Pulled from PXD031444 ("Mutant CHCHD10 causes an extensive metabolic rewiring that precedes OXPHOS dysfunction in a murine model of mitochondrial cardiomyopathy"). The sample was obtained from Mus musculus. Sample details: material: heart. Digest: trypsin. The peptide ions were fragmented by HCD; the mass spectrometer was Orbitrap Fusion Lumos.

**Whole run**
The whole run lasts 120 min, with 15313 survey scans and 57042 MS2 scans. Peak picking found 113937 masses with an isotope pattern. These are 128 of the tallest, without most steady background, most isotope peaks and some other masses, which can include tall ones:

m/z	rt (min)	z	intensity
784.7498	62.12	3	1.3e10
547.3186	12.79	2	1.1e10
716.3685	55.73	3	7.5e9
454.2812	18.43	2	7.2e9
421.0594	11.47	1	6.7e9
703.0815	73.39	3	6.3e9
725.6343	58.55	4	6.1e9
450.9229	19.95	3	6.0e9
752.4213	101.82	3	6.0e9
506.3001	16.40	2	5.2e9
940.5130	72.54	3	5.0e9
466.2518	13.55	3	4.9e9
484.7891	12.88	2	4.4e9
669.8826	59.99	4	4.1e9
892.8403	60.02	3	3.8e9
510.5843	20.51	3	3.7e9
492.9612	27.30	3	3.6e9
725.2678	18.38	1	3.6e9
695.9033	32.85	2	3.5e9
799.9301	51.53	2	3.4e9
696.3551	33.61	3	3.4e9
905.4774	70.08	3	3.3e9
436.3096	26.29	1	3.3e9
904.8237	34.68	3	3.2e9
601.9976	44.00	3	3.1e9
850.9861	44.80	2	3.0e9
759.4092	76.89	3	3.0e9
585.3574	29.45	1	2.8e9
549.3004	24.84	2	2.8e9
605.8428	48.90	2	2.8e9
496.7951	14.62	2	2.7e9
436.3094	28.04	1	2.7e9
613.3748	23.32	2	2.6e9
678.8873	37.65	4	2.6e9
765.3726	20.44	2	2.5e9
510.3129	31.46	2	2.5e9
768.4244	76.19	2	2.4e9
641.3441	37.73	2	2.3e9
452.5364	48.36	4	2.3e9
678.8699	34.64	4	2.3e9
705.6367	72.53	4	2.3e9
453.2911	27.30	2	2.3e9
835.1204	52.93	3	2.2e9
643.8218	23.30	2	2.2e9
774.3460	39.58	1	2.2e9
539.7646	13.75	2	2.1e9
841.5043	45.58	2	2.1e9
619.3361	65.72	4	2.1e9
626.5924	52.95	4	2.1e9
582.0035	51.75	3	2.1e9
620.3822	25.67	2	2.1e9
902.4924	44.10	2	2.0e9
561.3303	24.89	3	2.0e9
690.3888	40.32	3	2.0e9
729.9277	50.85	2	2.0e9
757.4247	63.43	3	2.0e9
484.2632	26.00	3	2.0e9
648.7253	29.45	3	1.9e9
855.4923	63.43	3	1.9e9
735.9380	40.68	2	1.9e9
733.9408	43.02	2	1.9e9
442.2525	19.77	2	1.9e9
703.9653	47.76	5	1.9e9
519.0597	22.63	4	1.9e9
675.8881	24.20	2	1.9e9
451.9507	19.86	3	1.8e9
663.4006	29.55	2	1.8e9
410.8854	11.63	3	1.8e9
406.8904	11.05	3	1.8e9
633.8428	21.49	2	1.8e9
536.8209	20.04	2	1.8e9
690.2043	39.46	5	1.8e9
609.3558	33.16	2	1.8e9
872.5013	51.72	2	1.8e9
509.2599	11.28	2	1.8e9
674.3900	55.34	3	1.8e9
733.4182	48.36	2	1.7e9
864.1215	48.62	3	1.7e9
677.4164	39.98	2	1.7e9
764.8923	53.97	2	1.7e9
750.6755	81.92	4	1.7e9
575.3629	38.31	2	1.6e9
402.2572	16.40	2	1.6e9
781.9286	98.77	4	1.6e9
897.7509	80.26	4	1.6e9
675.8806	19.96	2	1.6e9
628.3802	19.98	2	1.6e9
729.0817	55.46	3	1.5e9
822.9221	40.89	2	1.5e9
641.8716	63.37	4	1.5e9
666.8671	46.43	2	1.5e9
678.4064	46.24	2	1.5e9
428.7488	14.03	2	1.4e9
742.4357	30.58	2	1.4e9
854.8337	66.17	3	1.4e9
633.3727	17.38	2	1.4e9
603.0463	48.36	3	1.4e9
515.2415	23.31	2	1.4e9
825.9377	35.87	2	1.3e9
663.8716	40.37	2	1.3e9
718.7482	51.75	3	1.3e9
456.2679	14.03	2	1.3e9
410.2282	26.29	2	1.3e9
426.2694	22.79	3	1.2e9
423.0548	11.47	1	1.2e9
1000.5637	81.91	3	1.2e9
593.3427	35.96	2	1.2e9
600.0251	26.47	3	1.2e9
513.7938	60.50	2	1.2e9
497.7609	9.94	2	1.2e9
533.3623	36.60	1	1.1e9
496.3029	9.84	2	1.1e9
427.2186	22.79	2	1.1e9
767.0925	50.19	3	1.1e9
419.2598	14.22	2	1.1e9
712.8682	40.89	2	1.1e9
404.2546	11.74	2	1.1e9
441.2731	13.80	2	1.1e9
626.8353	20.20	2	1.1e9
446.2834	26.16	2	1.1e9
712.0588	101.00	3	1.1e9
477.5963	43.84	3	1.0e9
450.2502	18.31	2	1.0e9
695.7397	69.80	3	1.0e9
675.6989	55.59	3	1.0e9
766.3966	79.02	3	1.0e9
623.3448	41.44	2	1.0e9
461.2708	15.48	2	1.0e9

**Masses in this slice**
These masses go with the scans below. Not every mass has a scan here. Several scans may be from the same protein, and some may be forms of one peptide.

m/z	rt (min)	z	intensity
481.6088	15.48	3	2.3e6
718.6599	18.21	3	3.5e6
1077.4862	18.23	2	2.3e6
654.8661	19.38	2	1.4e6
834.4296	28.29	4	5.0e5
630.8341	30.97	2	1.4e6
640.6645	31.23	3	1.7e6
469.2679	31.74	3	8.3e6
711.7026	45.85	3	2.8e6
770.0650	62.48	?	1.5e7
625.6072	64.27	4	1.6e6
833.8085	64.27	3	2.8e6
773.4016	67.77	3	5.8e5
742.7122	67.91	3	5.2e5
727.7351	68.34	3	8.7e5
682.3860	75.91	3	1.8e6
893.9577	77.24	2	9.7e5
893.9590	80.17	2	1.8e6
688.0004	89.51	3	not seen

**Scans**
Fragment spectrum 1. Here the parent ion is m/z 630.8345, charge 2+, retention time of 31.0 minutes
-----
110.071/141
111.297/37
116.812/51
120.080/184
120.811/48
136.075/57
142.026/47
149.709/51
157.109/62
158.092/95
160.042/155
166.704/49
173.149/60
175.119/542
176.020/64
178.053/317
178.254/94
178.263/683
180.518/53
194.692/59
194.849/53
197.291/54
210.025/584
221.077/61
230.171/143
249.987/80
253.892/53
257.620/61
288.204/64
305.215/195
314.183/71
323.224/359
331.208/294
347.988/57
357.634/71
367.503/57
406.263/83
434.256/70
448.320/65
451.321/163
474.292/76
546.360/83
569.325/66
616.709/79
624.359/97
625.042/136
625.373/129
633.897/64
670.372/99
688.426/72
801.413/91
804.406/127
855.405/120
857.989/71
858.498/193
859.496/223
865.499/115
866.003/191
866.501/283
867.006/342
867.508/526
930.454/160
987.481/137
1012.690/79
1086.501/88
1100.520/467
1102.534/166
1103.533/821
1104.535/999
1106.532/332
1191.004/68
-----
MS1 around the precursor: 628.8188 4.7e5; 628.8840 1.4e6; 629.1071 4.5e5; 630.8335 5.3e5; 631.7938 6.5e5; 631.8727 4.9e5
Ion assignments: y1 (175.119); y3 (331.208); y7 (855.405); b1 (406.263); b2 (569.325); b3 (670.372); b4 (801.413); b5 (930.454); b6 (987.481); y1-H2O (157.109); y1-NH3 (158.092); y3-NH3 (314.183); imm Y (136.075); intact tag (305.215)
Peptide: [TMTpro]-TYTMEGVR - 98%

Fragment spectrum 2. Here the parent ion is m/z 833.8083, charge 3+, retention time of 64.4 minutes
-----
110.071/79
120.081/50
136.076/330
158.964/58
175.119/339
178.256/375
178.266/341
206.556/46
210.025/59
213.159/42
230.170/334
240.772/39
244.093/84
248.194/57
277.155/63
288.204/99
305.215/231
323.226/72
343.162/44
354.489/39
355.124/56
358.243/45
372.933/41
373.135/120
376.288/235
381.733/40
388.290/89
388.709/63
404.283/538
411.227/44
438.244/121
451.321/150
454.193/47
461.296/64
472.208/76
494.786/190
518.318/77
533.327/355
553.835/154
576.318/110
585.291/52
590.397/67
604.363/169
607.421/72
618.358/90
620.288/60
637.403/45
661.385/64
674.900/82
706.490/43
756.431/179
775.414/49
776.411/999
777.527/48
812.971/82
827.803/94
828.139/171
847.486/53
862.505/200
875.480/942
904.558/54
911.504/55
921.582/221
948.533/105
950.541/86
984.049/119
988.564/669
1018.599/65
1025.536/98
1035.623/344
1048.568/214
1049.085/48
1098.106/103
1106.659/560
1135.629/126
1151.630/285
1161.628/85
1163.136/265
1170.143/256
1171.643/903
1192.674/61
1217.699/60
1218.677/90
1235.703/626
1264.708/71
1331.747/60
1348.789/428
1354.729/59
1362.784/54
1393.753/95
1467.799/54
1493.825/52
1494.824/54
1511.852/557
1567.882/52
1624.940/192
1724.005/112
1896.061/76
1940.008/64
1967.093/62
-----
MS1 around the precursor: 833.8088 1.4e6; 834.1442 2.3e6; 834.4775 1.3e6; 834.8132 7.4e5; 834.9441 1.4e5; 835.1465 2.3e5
Ion assignments: y1 (175.119); y2 (607.421); y3 (706.490); y4 (777.527); y6 (921.582); y6^2+ (461.296); y7 (1035.623); y7^2+ (518.318); y8 (1106.659); y8^2+ (553.835); y9 (1235.703); y9^2+ (618.358); y10 (1348.789); y10^2+ (674.900); y11 (1511.852); y11^2+ (756.431); y12 (1624.940); y12^2+ (812.971); y13 (1724.005); y13^2+ (862.505); y15 (1896.061); y15^2+ (948.533); y16 (1967.093); y16^2+ (984.049); y17^2+ (1048.568); b1 (404.283); b2 (533.327); b3 (604.363); b4 (661.385); b5 (776.411); b6 (875.480); b7 (988.564); b8 (1151.630); b9 (1264.708); b10 (1393.753); y2-NH3 (590.397); y6-NH3 (904.558); y7-NH3 (1018.599); y9-H2O (1217.699); y9-NH3 (1218.677); y11-NH3 (1494.824); y14-NH3^2+ (911.504); a1 (376.288); a6 (847.486); precursor-H2O^3+ (827.803); precursor-NH3^3+ (828.139); int(VI) (213.159); int(AGD) (244.093); int(IY) (277.155); int(AGDV) (343.162); int(EAGD) (373.135); imm Y (136.076); intact tag (305.215)
Peptide: [TMTpro]-VEAGDVIYIEANSGAVK[TMTpro]R - 99%

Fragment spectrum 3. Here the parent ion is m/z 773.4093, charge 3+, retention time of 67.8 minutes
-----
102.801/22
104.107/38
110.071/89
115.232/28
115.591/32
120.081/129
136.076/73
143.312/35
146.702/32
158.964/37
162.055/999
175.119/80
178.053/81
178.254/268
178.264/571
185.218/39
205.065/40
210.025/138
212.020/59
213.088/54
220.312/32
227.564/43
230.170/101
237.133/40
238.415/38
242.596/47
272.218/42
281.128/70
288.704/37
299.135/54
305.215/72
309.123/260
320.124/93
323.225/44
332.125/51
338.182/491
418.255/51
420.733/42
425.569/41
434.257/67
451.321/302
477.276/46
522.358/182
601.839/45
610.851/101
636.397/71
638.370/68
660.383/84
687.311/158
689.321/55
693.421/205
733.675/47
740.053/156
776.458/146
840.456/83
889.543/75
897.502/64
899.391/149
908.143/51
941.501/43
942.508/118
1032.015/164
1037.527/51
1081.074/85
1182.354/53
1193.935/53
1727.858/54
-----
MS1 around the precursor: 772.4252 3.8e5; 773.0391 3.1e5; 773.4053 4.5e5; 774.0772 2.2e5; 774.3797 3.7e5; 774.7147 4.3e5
Ion assignments: none
Peptide: unidentified

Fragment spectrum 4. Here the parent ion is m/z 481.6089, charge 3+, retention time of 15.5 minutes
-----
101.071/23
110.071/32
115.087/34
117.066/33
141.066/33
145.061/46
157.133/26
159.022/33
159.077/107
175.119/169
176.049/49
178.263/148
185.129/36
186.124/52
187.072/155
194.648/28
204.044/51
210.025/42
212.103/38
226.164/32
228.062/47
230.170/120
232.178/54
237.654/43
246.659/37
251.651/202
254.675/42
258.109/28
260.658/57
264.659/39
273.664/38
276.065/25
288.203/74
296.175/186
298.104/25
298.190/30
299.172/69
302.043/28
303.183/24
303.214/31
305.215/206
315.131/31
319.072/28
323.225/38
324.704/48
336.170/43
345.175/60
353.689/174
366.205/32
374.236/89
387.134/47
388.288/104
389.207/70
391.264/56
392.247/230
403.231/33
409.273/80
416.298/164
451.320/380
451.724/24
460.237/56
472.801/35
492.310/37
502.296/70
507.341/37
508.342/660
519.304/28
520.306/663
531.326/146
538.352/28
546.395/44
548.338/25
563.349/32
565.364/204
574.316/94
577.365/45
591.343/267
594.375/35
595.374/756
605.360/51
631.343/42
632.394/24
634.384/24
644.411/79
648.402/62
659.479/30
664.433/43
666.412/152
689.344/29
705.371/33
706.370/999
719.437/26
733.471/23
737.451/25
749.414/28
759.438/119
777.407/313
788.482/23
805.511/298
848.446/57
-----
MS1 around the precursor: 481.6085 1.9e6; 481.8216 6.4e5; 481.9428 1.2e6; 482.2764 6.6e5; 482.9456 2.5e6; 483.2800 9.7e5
Ion assignments: y1 (451.320); y1^2+ (226.164); y2 (508.342); y2^2+ (254.675); y3 (595.374); y3^2+ (298.190); y4 (666.412); y5 (737.451); b1 (392.247); b2 (520.306); b4 (706.370); b5 (777.407); b6 (848.446); y3-H2O (577.365); y4-H2O (648.402); y4-H2O^2+ (324.704); y5-H2O (719.437); b2-H2O (502.296); b3-H2O (631.343); b4-NH3 (689.344); a2 (492.310); a5 (749.414); int(SG-CO) (117.066); int(AS-H2O) (141.066); int(SG) (145.061); int(AS) (159.077); int(EG) (187.072); int(QE) (258.109); int(QEG) (315.131); imm Q (101.071); intact tag (305.215)
Peptide: [TMTpro]-SQEGAASGK[TMTpro] - 70%; alternatively [TMTpro]-SQEAGASGK[TMTpro] - 5%; alternatively anything else - 25%
The order of two neighbouring residues is in doubt.

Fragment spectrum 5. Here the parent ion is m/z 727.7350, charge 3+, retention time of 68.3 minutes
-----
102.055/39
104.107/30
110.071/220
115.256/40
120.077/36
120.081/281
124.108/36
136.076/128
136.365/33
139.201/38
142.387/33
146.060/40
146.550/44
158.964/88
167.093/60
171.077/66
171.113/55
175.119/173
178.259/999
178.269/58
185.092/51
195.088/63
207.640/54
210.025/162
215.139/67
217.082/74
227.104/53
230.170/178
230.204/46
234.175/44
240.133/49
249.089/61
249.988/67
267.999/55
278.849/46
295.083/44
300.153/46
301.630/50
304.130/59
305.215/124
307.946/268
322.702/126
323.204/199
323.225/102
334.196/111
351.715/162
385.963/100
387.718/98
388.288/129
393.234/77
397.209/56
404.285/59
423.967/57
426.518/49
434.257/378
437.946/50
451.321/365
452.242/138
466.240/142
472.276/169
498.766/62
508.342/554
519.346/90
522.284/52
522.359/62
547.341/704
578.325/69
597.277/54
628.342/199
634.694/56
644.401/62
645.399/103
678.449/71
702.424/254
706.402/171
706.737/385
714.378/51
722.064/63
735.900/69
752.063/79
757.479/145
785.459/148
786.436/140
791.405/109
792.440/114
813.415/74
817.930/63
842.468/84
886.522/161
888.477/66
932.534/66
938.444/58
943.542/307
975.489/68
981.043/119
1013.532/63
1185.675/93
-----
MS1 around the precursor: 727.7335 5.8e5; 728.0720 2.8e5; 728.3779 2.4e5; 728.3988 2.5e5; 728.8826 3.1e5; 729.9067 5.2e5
Ion assignments: y1 (451.321); y2 (508.342); y3 (645.399); y3^2+ (323.204); y4 (702.424); y4^2+ (351.715); y6^2+ (498.766); y12^2+ (817.930); b1 (434.257); b2 (547.341); b3 (644.401); b4 (757.479); b5 (886.522); b6 (943.542); b8 (1185.675); y5-CH4SO (785.459); y6-CH4SO (932.534); a2 (519.346); precursor-CH4SO^3+ (706.402); precursor-NH3^3+ (722.064); int(PIEG) (397.209); imm E (102.055); imm H (110.071); imm F (120.081); intact tag (305.215); precursor-CH4SO^3+ M+1 (706.737)
Peptide: [TMTpro]-EIPIEGLEFM[Oxidation]GHGK[TMTpro] - 99%

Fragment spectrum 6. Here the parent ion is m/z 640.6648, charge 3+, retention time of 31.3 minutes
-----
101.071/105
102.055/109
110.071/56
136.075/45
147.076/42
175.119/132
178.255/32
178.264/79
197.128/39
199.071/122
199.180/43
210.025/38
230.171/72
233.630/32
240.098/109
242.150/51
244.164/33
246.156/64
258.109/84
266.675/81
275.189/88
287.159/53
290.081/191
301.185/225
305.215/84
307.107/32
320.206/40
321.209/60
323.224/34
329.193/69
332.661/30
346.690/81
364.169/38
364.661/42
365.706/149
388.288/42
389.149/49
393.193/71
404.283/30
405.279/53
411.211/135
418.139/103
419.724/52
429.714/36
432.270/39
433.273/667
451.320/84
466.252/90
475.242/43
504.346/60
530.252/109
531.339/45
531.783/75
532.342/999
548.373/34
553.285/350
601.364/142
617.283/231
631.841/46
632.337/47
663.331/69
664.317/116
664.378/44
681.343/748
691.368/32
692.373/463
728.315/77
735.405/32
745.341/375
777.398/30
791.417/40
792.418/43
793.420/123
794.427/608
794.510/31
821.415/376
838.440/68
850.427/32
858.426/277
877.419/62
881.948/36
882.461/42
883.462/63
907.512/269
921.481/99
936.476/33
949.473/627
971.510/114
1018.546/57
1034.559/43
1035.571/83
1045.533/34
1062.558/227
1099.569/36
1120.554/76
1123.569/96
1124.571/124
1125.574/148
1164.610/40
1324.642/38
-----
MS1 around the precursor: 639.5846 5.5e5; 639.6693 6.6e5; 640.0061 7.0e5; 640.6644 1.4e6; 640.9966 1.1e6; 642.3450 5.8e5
Ion assignments: y1 (175.119); y2 (246.156); y3 (393.193); y4 (530.252); y5 (617.283); y6 (745.341); y7 (858.426); y7^2+ (429.714); y8 (971.510); y9 (1099.569); b1 (433.273); b2 (532.342); b3 (692.373); b4 (821.415); b5 (949.473); b6 (1062.558); y3-CH4SO (329.193); y4-CH4SO (466.252); y5-CH4SO (553.285); y6-CH4SO (681.343); y6-NH3 (728.315); y6-H2O^2+ (364.169); y6-NH3^2+ (364.661); y7-CH4SO (794.427); y8-CH4SO (907.512); y9-CH4SO (1035.571); y10-CH4SO (1164.610); y11-CH4SO (1324.642); b6-NH3 (1045.533); a1 (405.279); a2 (504.346); a3 (664.378); a4 (793.420); a5 (921.481); a6 (1034.559); int(EQ-H2O) (240.098); int(QL) (242.150); int(EQ) (258.109); int(C[Carbamidomethyl]E) (290.081); int(VC[Carbamidomethyl]E) (389.149); int(C[Carbamidomethyl]EQ) (418.139); imm Q (101.071); imm E (102.055); imm H (110.071); intact tag (305.215)
Peptide: [TMTpro]-QVC[Carbamidomethyl]EQLIQSHM[Oxidation]AR - 99%

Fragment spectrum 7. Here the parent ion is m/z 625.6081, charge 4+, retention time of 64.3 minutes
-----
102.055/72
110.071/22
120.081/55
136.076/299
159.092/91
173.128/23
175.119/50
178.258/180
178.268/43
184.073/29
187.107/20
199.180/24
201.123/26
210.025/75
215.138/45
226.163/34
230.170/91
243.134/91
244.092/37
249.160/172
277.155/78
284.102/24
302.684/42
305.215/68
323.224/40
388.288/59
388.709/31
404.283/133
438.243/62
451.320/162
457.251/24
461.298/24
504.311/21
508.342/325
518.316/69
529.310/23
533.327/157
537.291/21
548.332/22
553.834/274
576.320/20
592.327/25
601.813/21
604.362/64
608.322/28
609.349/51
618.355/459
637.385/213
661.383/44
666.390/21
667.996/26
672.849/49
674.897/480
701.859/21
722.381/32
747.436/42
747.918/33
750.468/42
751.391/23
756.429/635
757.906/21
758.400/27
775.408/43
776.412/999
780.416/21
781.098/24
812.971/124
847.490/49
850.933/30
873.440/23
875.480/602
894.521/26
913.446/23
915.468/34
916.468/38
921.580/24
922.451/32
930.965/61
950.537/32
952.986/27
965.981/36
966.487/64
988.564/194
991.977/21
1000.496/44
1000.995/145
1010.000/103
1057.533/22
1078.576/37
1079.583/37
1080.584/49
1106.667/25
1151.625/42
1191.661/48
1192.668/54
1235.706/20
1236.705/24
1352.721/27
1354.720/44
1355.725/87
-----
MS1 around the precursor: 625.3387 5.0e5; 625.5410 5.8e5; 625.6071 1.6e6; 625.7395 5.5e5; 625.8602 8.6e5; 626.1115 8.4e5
The same neutral mass as scan 2, at another charge and at about the same time. Shared peaks include that scan's y7^2+, y8, y8^2+, y9, y9^2+, y10^2+, y11^2+ and y12^2+.
Ion assignments: y1 (175.119); y6 (921.580); y6^2+ (461.298); y7^2+ (518.316); y8 (1106.667); y8^2+ (553.834); y9 (1235.706); y9^2+ (618.355); y10^2+ (674.897); y11^2+ (756.429); y12^2+ (812.971); b1 (404.283); b2 (533.327); b3 (604.362); b4 (661.383); b5 (776.412); b6 (875.480); b7 (988.564); b8 (1151.625); y9-H2O^2+ (609.349); y10-NH3^2+ (666.390); y11-NH3^2+ (747.918); b5-H2O (758.400); a6 (847.490); int(IE-CO) (215.138); int(IE) (243.134); int(AGD) (244.092); int(IY-CO) (249.160); int(IY) (277.155); imm E (102.055); imm Y (136.076); intact tag (305.215); y9 M+1 (1236.705)
Peptide: [TMTpro]-VEAGDVIYIEANSGAVK[TMTpro]R - 99%

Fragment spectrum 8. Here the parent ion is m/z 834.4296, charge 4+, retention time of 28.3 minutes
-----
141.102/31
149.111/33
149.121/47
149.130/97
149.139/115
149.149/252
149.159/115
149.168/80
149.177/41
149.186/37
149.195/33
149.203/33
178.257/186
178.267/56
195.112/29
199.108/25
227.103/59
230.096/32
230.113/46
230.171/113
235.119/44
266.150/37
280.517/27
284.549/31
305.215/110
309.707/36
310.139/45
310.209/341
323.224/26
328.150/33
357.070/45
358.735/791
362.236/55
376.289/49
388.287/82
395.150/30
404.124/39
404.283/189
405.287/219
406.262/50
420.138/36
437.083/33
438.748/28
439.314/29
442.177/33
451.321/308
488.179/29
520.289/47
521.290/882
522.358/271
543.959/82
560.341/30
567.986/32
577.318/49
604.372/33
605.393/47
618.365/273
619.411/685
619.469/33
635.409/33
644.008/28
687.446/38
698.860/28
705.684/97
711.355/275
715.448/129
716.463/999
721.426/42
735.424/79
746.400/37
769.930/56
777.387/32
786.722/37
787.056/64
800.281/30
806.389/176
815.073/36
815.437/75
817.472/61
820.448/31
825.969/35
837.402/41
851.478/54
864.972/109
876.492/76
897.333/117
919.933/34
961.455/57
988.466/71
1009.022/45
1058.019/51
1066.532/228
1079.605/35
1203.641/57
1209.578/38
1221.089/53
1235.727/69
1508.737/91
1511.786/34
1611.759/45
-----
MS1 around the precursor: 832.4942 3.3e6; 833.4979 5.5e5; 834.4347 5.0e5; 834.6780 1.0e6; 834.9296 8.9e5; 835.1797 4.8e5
Ion assignments: y1 (451.321); y2 (522.358); y3 (619.411); y3^2+ (310.209); y4 (716.463); y4^2+ (358.735); y5 (876.492); y5^2+ (438.748); y8 (1203.641); b1 (406.262); b2 (521.290); b4 (746.400); b6 (1235.727); b6^2+ (618.365); b8^2+ (735.424); b9^2+ (815.437); b9^3+ (543.959); b10^2+ (864.972); b12^2+ (1009.022); b13^2+ (1066.532); b13^3+ (711.355); b15^3+ (786.722); b13-NH3^2+ (1058.019); b16-H2O^2+ (1221.089); int(PP) (195.112); int(PE-CO) (199.108); int(PE) (227.103); int(PH) (235.119); int(PPA) (266.150); int(PET-H2O) (310.139); int(PET) (328.150); int(PHC[Carbamidomethyl]) (395.150); int(C[Carbamidomethyl]QD) (404.124); int(C[Carbamidomethyl]VC[Carbamidomethyl]) (420.138); int(PETC[Carbamidomethyl]) (488.179); int(PQGK[TMTpro]) (715.448); intact tag (305.215); b15^3+ M+1 (787.056)
Peptide: [TMTpro]-TDPQGK[TMTpro]PHC[Carbamidomethyl]VC[Carbamidomethyl]QDPETC[Carbamidomethyl]PPAK[TMTpro] - 99%

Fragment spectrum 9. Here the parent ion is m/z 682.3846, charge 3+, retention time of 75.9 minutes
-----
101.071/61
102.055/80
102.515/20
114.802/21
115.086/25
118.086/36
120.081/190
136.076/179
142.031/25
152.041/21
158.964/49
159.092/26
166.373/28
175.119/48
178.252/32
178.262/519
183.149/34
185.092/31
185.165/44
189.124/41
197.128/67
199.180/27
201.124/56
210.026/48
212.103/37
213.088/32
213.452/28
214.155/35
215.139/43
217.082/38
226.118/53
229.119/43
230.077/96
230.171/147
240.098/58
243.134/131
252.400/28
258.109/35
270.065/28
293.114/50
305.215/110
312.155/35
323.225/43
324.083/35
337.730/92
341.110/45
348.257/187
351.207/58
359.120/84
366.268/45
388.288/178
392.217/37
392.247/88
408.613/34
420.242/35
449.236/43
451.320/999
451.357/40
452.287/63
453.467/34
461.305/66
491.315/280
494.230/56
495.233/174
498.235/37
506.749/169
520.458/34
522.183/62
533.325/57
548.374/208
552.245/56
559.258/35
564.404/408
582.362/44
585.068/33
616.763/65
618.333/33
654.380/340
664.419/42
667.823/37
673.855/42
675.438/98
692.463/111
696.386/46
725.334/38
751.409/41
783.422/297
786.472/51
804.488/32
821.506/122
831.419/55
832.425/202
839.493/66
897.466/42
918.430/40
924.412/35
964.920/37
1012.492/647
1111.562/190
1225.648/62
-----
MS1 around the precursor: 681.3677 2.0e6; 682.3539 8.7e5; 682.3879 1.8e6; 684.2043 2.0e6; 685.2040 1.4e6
Ion assignments: y1 (451.320); y2 (564.404); y3 (692.463); y4 (821.506); y9^2+ (696.386); b1 (392.247); b2 (491.315); b3 (654.380); b4 (783.422); b5 (897.466); b6 (1012.492); b7 (1111.562); y3-NH3 (675.438); int(LE-CO) (215.139); int(ND) (230.077); int(EQ-H2O) (240.098); int(LE) (243.134); int(EQ) (258.109); int(YE) (293.114); int(END-H2O) (341.110); int(END) (359.120); int(YEND) (522.183); imm Q (101.071); imm E (102.055); imm Y (136.076); intact tag (305.215)
Peptide: [TMTpro]-SVYENDVLEQLK[TMTpro] - 99%

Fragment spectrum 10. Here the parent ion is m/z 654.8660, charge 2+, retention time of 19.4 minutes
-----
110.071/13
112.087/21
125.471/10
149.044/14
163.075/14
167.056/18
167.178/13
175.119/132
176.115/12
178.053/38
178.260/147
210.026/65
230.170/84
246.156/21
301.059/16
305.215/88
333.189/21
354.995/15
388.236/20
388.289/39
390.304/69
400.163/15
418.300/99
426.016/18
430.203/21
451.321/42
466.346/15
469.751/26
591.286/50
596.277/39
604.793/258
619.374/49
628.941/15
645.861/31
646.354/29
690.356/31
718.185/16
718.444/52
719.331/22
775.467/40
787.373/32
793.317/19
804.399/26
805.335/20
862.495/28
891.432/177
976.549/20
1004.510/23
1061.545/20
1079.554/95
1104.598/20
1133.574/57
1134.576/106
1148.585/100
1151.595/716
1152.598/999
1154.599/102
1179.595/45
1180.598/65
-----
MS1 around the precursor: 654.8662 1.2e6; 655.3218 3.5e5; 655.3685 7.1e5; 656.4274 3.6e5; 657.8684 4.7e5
Ion assignments: y1 (175.119); y2 (246.156); y3 (333.189); y6 (591.286); y7 (690.356); y8 (804.399); y9 (891.432); b1 (418.300); b3 (619.374); b4 (718.444); b5 (775.467); b6 (862.495); b7 (976.549); y4-NH3 (430.203); y8-NH3 (787.373); a1 (390.304); precursor-H2O^2+ (645.861); precursor-NH3^2+ (646.354); imm R-NH3 (112.087); intact tag (305.215)
Peptide: [TMTpro]-ISNVGSNSAR - 99%

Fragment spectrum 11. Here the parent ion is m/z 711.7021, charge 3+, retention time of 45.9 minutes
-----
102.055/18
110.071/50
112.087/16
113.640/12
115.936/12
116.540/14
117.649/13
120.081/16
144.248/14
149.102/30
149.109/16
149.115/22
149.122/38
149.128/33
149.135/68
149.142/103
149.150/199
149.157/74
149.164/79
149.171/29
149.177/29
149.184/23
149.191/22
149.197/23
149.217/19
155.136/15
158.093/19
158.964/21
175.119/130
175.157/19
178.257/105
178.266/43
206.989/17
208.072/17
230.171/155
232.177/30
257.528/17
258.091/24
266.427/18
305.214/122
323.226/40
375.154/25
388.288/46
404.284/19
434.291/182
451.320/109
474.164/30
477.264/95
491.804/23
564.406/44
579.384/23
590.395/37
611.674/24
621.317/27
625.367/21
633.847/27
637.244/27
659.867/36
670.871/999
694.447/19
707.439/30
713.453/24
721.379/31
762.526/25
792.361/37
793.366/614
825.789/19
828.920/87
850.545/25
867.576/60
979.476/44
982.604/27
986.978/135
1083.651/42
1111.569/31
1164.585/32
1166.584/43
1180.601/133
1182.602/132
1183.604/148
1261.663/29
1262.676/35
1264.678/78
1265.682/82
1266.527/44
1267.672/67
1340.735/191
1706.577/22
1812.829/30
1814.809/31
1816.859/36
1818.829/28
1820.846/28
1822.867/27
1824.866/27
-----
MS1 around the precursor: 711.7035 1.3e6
Ion assignments: y1 (175.119); y4 (867.576); y4^2+ (434.291); y5 (982.604); y5^2+ (491.804); y6 (1083.651); y8 (1340.735); y8^2+ (670.871); y12^2+ (828.920); b2 (477.264); b4 (621.317); b6 (793.366); b10 (1266.527); y1-NH3 (158.093); y2-NH3 (590.395); y4-NH3 (850.545); int(PC[Carbamidomethyl]) (258.091); int(DPC[Carbamidomethyl]T) (474.164); imm R-NH3 (112.087); imm F (120.081); intact tag (305.214)
Peptide: [TMTpro]-GDGSGDPC[Carbamidomethyl]TDLFK[TMTpro]R - 99%

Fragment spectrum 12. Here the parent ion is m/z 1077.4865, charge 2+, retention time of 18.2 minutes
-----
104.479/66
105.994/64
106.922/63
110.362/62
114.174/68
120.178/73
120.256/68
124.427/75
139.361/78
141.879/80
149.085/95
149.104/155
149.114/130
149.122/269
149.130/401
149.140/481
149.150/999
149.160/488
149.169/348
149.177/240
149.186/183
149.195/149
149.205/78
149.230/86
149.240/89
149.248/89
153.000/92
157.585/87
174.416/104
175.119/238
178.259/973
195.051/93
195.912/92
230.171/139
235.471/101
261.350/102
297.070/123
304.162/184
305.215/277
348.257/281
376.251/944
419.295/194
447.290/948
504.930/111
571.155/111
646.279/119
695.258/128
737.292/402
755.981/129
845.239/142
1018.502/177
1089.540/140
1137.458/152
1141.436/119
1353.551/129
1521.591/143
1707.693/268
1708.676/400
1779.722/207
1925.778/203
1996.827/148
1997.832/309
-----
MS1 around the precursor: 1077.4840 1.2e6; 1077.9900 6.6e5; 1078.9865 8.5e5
Ion assignments: y1 (175.119); y2 (304.162); y6 (737.292); y15 (1707.693); b1 (376.251); b2 (447.290); b7 (1018.502); b8 (1089.540); a1 (348.257); a2 (419.295); intact tag (305.215)
Peptide: [TMTpro]-AAPEESEAQAEGC[Carbamidomethyl]SEER - 90%

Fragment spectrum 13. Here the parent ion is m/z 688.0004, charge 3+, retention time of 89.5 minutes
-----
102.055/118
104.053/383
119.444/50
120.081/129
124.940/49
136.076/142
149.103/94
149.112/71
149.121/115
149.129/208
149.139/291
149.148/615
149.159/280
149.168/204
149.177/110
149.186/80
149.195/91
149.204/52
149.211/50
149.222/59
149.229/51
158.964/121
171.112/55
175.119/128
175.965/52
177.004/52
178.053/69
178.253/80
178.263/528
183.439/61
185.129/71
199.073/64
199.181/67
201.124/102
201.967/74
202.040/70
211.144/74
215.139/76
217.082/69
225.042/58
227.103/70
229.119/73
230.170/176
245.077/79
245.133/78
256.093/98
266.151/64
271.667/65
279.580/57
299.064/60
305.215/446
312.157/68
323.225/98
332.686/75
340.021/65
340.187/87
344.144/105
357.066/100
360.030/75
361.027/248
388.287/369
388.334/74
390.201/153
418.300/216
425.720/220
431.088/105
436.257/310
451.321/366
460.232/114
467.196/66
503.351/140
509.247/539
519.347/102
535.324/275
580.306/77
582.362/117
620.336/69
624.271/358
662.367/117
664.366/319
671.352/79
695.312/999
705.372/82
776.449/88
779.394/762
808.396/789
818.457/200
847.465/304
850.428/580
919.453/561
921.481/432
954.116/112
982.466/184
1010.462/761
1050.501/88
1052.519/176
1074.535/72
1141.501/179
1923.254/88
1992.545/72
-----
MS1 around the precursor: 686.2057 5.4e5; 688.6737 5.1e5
Ion assignments: y1 (175.119); y4 (509.247); y5 (624.271); y6 (695.312); y7 (808.396); y8 (921.481); y9 (1052.519); b1 (436.257); b2 (535.324); b3 (664.366); b4 (779.394); b5 (850.428); b6 (1010.462); b7 (1141.501); a6 (982.466); int(VED) (344.144); imm E (102.055); imm M (104.053); imm Y (136.076); intact tag (305.215)
Peptide: [TMTpro]-MVEDAC[Carbamidomethyl]MLLADYNGR - 99%

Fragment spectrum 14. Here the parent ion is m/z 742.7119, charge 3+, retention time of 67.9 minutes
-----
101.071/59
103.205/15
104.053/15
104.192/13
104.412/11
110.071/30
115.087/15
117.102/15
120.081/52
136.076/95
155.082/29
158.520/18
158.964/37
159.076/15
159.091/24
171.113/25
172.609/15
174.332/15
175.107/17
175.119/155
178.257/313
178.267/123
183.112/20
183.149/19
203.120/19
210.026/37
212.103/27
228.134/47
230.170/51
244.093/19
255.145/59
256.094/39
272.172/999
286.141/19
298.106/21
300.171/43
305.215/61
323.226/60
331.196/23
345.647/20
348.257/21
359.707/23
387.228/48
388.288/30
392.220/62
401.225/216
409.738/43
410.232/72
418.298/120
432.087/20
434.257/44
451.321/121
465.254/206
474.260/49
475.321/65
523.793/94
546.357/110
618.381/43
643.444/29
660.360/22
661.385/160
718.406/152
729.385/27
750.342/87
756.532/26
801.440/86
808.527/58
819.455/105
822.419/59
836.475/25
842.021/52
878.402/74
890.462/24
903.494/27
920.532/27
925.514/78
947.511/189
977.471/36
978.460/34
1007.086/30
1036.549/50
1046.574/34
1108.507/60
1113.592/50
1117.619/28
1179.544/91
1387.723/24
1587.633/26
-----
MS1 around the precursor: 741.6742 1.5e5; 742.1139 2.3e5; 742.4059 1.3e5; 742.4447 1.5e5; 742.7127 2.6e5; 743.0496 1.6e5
Ion assignments: y1 (175.119); y2 (272.172); y6 (750.342); y7 (878.402); y8 (977.471); y9 (1108.507); y10 (1179.544); b1 (418.298); b2 (475.321); b3 (546.357); b4 (661.385); b5 (718.406); b6 (819.455); b7 (947.511); b8 (1046.574); b9 (1117.619); y2-NH3 (255.145); b6-H2O (801.440); int(GT) (159.076); int(VA) (171.113); int(QV) (228.134); int(GAD) (244.093); int(VAMV) (401.225); imm Q (101.071); imm M (104.053); imm F (120.081); intact tag (305.215)
Peptide: [TMTpro]-IGADGTQVAMVQFTDDPR as its M+1 isotope - 99%

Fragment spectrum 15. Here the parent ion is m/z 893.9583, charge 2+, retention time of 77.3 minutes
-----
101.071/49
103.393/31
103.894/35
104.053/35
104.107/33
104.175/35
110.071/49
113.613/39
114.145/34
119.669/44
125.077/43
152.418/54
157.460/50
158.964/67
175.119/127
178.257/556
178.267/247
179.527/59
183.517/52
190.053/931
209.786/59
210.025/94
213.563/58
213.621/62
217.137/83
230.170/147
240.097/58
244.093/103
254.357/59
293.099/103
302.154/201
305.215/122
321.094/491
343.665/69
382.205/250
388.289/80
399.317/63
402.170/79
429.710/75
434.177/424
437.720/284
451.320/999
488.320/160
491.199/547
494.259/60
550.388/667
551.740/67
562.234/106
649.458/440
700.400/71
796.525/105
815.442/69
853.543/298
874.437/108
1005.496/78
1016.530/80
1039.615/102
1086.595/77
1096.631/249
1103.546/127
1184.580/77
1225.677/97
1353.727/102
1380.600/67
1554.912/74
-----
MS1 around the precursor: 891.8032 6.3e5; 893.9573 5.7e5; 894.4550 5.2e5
Ion assignments: y1 (451.320); y2 (550.388); y3 (649.458); y4 (796.525); y5 (853.543); y7 (1039.615); y8 (1096.631); y9 (1225.677); y11 (1353.727); b1 (190.053); b2 (321.094); b3 (434.177); b4 (491.199); b5 (562.234); a2 (293.099); int(EGG) (244.093); int(MLG) (302.154); imm M (104.053); intact tag (305.215)
Peptide: [Acetyl]-M[Oxidation]MLGAEGGEGFVVK[TMTpro] - 98%

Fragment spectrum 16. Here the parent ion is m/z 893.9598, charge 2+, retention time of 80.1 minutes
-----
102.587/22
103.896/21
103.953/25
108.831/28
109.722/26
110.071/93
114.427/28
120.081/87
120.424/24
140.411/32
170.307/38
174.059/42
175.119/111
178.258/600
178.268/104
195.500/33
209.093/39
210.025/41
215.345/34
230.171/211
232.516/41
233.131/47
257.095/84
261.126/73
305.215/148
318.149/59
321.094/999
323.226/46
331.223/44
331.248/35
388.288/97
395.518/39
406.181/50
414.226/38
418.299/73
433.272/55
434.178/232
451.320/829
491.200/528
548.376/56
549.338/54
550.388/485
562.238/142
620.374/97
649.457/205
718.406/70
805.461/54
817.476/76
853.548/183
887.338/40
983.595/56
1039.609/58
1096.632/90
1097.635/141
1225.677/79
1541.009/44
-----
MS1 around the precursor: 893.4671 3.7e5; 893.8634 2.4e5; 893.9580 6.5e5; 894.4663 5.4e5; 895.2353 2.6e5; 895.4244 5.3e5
The same precursor as scan 15, but 3 min later. A modification may sit on another residue here, which would move the fragments between the two sites. Recurring here: scan 15's b5, y1, y2, y3, y5, y7, y8 and y9.
Ion assignments: y1 (451.320); y2 (550.388); y3 (649.457); y5 (853.548); y7 (1039.609); y8 (1096.632); y9 (1225.677); b1 (174.059); b2 (321.094); b3 (434.178); b4 (491.200); b5 (562.238); b2-CH4SO (257.095); a3 (406.181); int(M[Oxidation]L-CO) (233.131); int(M[Oxidation]L) (261.126); int(M[Oxidation]LG) (318.149); imm F (120.081); intact tag (305.215)
Peptide: [Acetyl]-MM[Oxidation]LGAEGGEGFVVK[TMTpro] - 90%; alternatively [Acetyl]-M[Oxidation]MLGAEGGEGFVVK[TMTpro] - 5%
Localization is not certain.

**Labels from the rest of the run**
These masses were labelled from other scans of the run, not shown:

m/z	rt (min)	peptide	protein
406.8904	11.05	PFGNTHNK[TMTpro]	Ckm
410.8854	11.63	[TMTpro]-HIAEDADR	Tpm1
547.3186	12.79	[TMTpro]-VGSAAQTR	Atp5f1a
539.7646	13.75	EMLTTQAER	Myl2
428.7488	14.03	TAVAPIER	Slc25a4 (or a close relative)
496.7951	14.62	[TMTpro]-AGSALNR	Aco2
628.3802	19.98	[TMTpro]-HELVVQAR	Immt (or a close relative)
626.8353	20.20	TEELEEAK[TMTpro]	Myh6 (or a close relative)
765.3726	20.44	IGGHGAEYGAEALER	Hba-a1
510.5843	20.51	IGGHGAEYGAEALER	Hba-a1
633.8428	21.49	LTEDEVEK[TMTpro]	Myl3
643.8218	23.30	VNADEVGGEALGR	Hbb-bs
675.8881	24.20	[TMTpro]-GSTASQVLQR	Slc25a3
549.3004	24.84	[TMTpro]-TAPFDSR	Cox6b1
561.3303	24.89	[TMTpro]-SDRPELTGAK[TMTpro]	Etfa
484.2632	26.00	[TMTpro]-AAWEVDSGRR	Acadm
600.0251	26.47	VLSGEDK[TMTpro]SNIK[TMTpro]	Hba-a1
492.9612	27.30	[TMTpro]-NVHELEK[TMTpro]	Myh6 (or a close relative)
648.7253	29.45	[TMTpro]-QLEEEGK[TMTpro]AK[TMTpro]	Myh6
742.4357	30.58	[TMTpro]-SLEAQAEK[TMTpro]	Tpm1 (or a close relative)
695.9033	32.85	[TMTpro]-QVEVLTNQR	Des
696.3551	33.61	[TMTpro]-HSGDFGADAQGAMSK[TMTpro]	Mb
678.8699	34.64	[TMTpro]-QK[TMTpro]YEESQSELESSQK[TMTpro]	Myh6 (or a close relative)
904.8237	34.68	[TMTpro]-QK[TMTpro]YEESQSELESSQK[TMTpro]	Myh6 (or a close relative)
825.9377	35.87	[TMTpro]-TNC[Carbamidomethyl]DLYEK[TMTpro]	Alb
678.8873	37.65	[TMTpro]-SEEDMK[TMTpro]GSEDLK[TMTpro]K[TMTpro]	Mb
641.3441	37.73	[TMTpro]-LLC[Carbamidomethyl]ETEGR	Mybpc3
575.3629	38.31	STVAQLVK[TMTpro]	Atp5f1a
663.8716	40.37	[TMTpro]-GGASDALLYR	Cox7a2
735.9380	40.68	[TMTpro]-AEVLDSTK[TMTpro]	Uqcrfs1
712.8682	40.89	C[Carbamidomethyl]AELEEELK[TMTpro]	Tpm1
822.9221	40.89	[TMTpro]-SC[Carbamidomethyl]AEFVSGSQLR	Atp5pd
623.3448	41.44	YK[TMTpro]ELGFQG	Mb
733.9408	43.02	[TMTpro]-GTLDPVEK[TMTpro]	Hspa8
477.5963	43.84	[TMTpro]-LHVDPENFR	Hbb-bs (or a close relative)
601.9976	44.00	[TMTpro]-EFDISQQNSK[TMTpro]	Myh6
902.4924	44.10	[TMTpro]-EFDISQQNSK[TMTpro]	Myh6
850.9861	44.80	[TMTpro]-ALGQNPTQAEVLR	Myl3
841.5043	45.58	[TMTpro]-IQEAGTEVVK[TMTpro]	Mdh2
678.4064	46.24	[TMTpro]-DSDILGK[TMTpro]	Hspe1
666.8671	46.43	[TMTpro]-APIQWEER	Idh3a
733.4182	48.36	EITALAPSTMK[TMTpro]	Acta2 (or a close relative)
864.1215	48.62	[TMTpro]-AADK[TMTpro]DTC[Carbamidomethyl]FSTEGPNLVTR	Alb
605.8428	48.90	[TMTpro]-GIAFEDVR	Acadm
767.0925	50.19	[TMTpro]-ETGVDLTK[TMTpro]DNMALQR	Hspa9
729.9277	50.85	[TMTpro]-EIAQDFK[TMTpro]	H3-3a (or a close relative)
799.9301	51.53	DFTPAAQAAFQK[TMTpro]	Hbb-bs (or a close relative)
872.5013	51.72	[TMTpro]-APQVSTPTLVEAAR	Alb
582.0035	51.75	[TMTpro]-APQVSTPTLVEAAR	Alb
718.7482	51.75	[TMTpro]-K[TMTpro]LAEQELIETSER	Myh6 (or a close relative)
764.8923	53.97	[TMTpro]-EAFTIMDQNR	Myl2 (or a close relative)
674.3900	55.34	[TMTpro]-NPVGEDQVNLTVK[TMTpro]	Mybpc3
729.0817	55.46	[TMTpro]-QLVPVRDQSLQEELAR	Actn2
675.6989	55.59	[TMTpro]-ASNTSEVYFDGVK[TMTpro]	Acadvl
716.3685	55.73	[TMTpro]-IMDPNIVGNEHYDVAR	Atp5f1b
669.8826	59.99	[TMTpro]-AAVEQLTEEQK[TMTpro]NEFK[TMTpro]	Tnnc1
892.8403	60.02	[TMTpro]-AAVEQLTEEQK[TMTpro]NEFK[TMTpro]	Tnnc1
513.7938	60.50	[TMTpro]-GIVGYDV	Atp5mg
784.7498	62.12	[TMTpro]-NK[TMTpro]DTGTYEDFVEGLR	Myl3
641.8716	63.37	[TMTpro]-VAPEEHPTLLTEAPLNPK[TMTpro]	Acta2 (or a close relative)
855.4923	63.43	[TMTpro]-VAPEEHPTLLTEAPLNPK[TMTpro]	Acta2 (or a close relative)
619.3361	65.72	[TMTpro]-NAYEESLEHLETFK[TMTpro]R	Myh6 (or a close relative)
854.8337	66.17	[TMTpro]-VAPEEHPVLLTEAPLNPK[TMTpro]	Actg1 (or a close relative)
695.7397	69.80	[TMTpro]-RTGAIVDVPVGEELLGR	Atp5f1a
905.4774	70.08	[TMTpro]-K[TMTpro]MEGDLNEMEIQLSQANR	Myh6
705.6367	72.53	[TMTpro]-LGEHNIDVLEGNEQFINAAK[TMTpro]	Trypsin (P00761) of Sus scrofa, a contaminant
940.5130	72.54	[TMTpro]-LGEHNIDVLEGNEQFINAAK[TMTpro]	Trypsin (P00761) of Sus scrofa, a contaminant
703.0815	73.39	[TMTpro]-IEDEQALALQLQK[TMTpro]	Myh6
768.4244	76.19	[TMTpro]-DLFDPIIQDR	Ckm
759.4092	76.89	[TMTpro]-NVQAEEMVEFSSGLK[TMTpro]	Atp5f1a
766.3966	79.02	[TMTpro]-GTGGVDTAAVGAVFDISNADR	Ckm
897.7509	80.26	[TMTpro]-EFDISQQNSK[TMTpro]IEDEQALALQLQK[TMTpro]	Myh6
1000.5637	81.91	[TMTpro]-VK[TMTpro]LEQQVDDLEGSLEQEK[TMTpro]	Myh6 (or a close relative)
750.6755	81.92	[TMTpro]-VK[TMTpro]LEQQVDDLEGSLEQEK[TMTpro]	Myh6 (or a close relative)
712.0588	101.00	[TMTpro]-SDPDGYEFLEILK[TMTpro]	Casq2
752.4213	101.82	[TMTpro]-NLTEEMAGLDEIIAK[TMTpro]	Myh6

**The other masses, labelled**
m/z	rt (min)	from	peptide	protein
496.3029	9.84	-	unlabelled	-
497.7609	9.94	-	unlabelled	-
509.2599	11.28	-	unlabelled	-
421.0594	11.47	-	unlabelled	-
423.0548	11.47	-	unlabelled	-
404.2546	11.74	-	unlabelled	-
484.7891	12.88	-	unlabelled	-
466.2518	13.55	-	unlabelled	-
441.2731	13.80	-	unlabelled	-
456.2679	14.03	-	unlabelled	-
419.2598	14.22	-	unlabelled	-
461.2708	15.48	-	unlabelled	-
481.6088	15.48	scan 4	[TMTpro]-SQEGAASGK[TMTpro] (uncertain)	-
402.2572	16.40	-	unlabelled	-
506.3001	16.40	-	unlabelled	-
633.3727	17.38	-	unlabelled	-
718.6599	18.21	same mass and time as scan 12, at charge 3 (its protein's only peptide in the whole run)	[TMTpro]-AAPEESEAQAEGC[Carbamidomethyl]SEER	Nhp2 (rests on one peptide)
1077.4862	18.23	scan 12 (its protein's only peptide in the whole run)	[TMTpro]-AAPEESEAQAEGC[Carbamidomethyl]SEER	Nhp2 (rests on one peptide)
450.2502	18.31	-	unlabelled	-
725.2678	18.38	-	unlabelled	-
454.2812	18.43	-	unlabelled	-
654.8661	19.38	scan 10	[TMTpro]-ISNVGSNSAR	Col14a1
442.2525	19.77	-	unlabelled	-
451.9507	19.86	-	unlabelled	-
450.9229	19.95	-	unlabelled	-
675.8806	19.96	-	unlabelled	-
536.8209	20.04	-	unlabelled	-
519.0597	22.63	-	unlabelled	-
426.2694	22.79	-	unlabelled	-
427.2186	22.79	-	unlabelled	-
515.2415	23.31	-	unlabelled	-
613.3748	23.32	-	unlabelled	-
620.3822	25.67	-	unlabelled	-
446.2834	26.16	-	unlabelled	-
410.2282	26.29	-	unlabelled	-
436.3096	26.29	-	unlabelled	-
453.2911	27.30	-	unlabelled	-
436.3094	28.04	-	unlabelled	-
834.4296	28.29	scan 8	[TMTpro]-TDPQGK[TMTpro]PHC[Carbamidomethyl]VC[Carbamidomethyl]QDPETC[Carbamidomethyl]PPAK[TMTpro]	Sparcl1
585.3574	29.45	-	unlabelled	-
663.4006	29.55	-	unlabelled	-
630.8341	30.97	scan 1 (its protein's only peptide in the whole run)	[TMTpro]-TYTMEGVR	Kif3b (rests on one peptide)
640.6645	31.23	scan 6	[TMTpro]-QVC[Carbamidomethyl]EQLIQSHM[Oxidation]AR	Col14a1
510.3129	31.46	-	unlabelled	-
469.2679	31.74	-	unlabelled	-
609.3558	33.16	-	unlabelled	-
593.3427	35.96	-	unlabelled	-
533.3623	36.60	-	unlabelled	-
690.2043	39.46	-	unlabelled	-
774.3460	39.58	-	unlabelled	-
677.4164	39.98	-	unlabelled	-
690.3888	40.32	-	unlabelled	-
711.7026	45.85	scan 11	[TMTpro]-GDGSGDPC[Carbamidomethyl]TDLFK[TMTpro]R	Triap1
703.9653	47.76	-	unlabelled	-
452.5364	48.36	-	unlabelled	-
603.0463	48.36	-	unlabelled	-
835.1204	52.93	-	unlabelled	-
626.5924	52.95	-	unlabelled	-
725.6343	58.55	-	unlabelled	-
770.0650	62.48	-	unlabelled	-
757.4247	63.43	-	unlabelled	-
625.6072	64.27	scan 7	[TMTpro]-VEAGDVIYIEANSGAVK[TMTpro]R	Ruvbl1
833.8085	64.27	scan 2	[TMTpro]-VEAGDVIYIEANSGAVK[TMTpro]R	Ruvbl1
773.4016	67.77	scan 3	unlabelled	-
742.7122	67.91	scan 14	[TMTpro]-IGADGTQVAMVQFTDDPR as its M+1 isotope	Col14a1
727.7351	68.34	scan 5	[TMTpro]-EIPIEGLEFM[Oxidation]GHGK[TMTpro]	Triap1
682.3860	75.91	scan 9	[TMTpro]-SVYENDVLEQLK[TMTpro]	Rprd1a
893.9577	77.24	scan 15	[Acetyl]-M[Oxidation]MLGAEGGEGFVVK[TMTpro]	Hnrnph1
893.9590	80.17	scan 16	[Acetyl]-MM[Oxidation]LGAEGGEGFVVK[TMTpro] (site uncertain)	Hnrnph1
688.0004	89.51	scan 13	[TMTpro]-MVEDAC[Carbamidomethyl]MLLADYNGR	Rprd1a
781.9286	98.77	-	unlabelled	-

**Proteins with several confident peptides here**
- Scans 5 and 11: 2 peptides of TP53-regulated inhibitor of apoptosis 1 (Triap1, Q9D8Z2). These scans cover residues 30-43 and 56-69 of its 76 residues.
- Scans 6, 10 and 14: 3 peptides of Collagen alpha-1(XIV) chain (Col14a1, Q80X19). These scans cover residues 544-553, 1066-1083 and 1623-1635 of its 1797 residues.
- Scans 9 and 13: 2 peptides of Regulation of nuclear pre-mRNA domain-containing protein 1A (Rprd1a, Q8VDS4). These scans cover residues 115-126 and 215-229 of its 312 residues.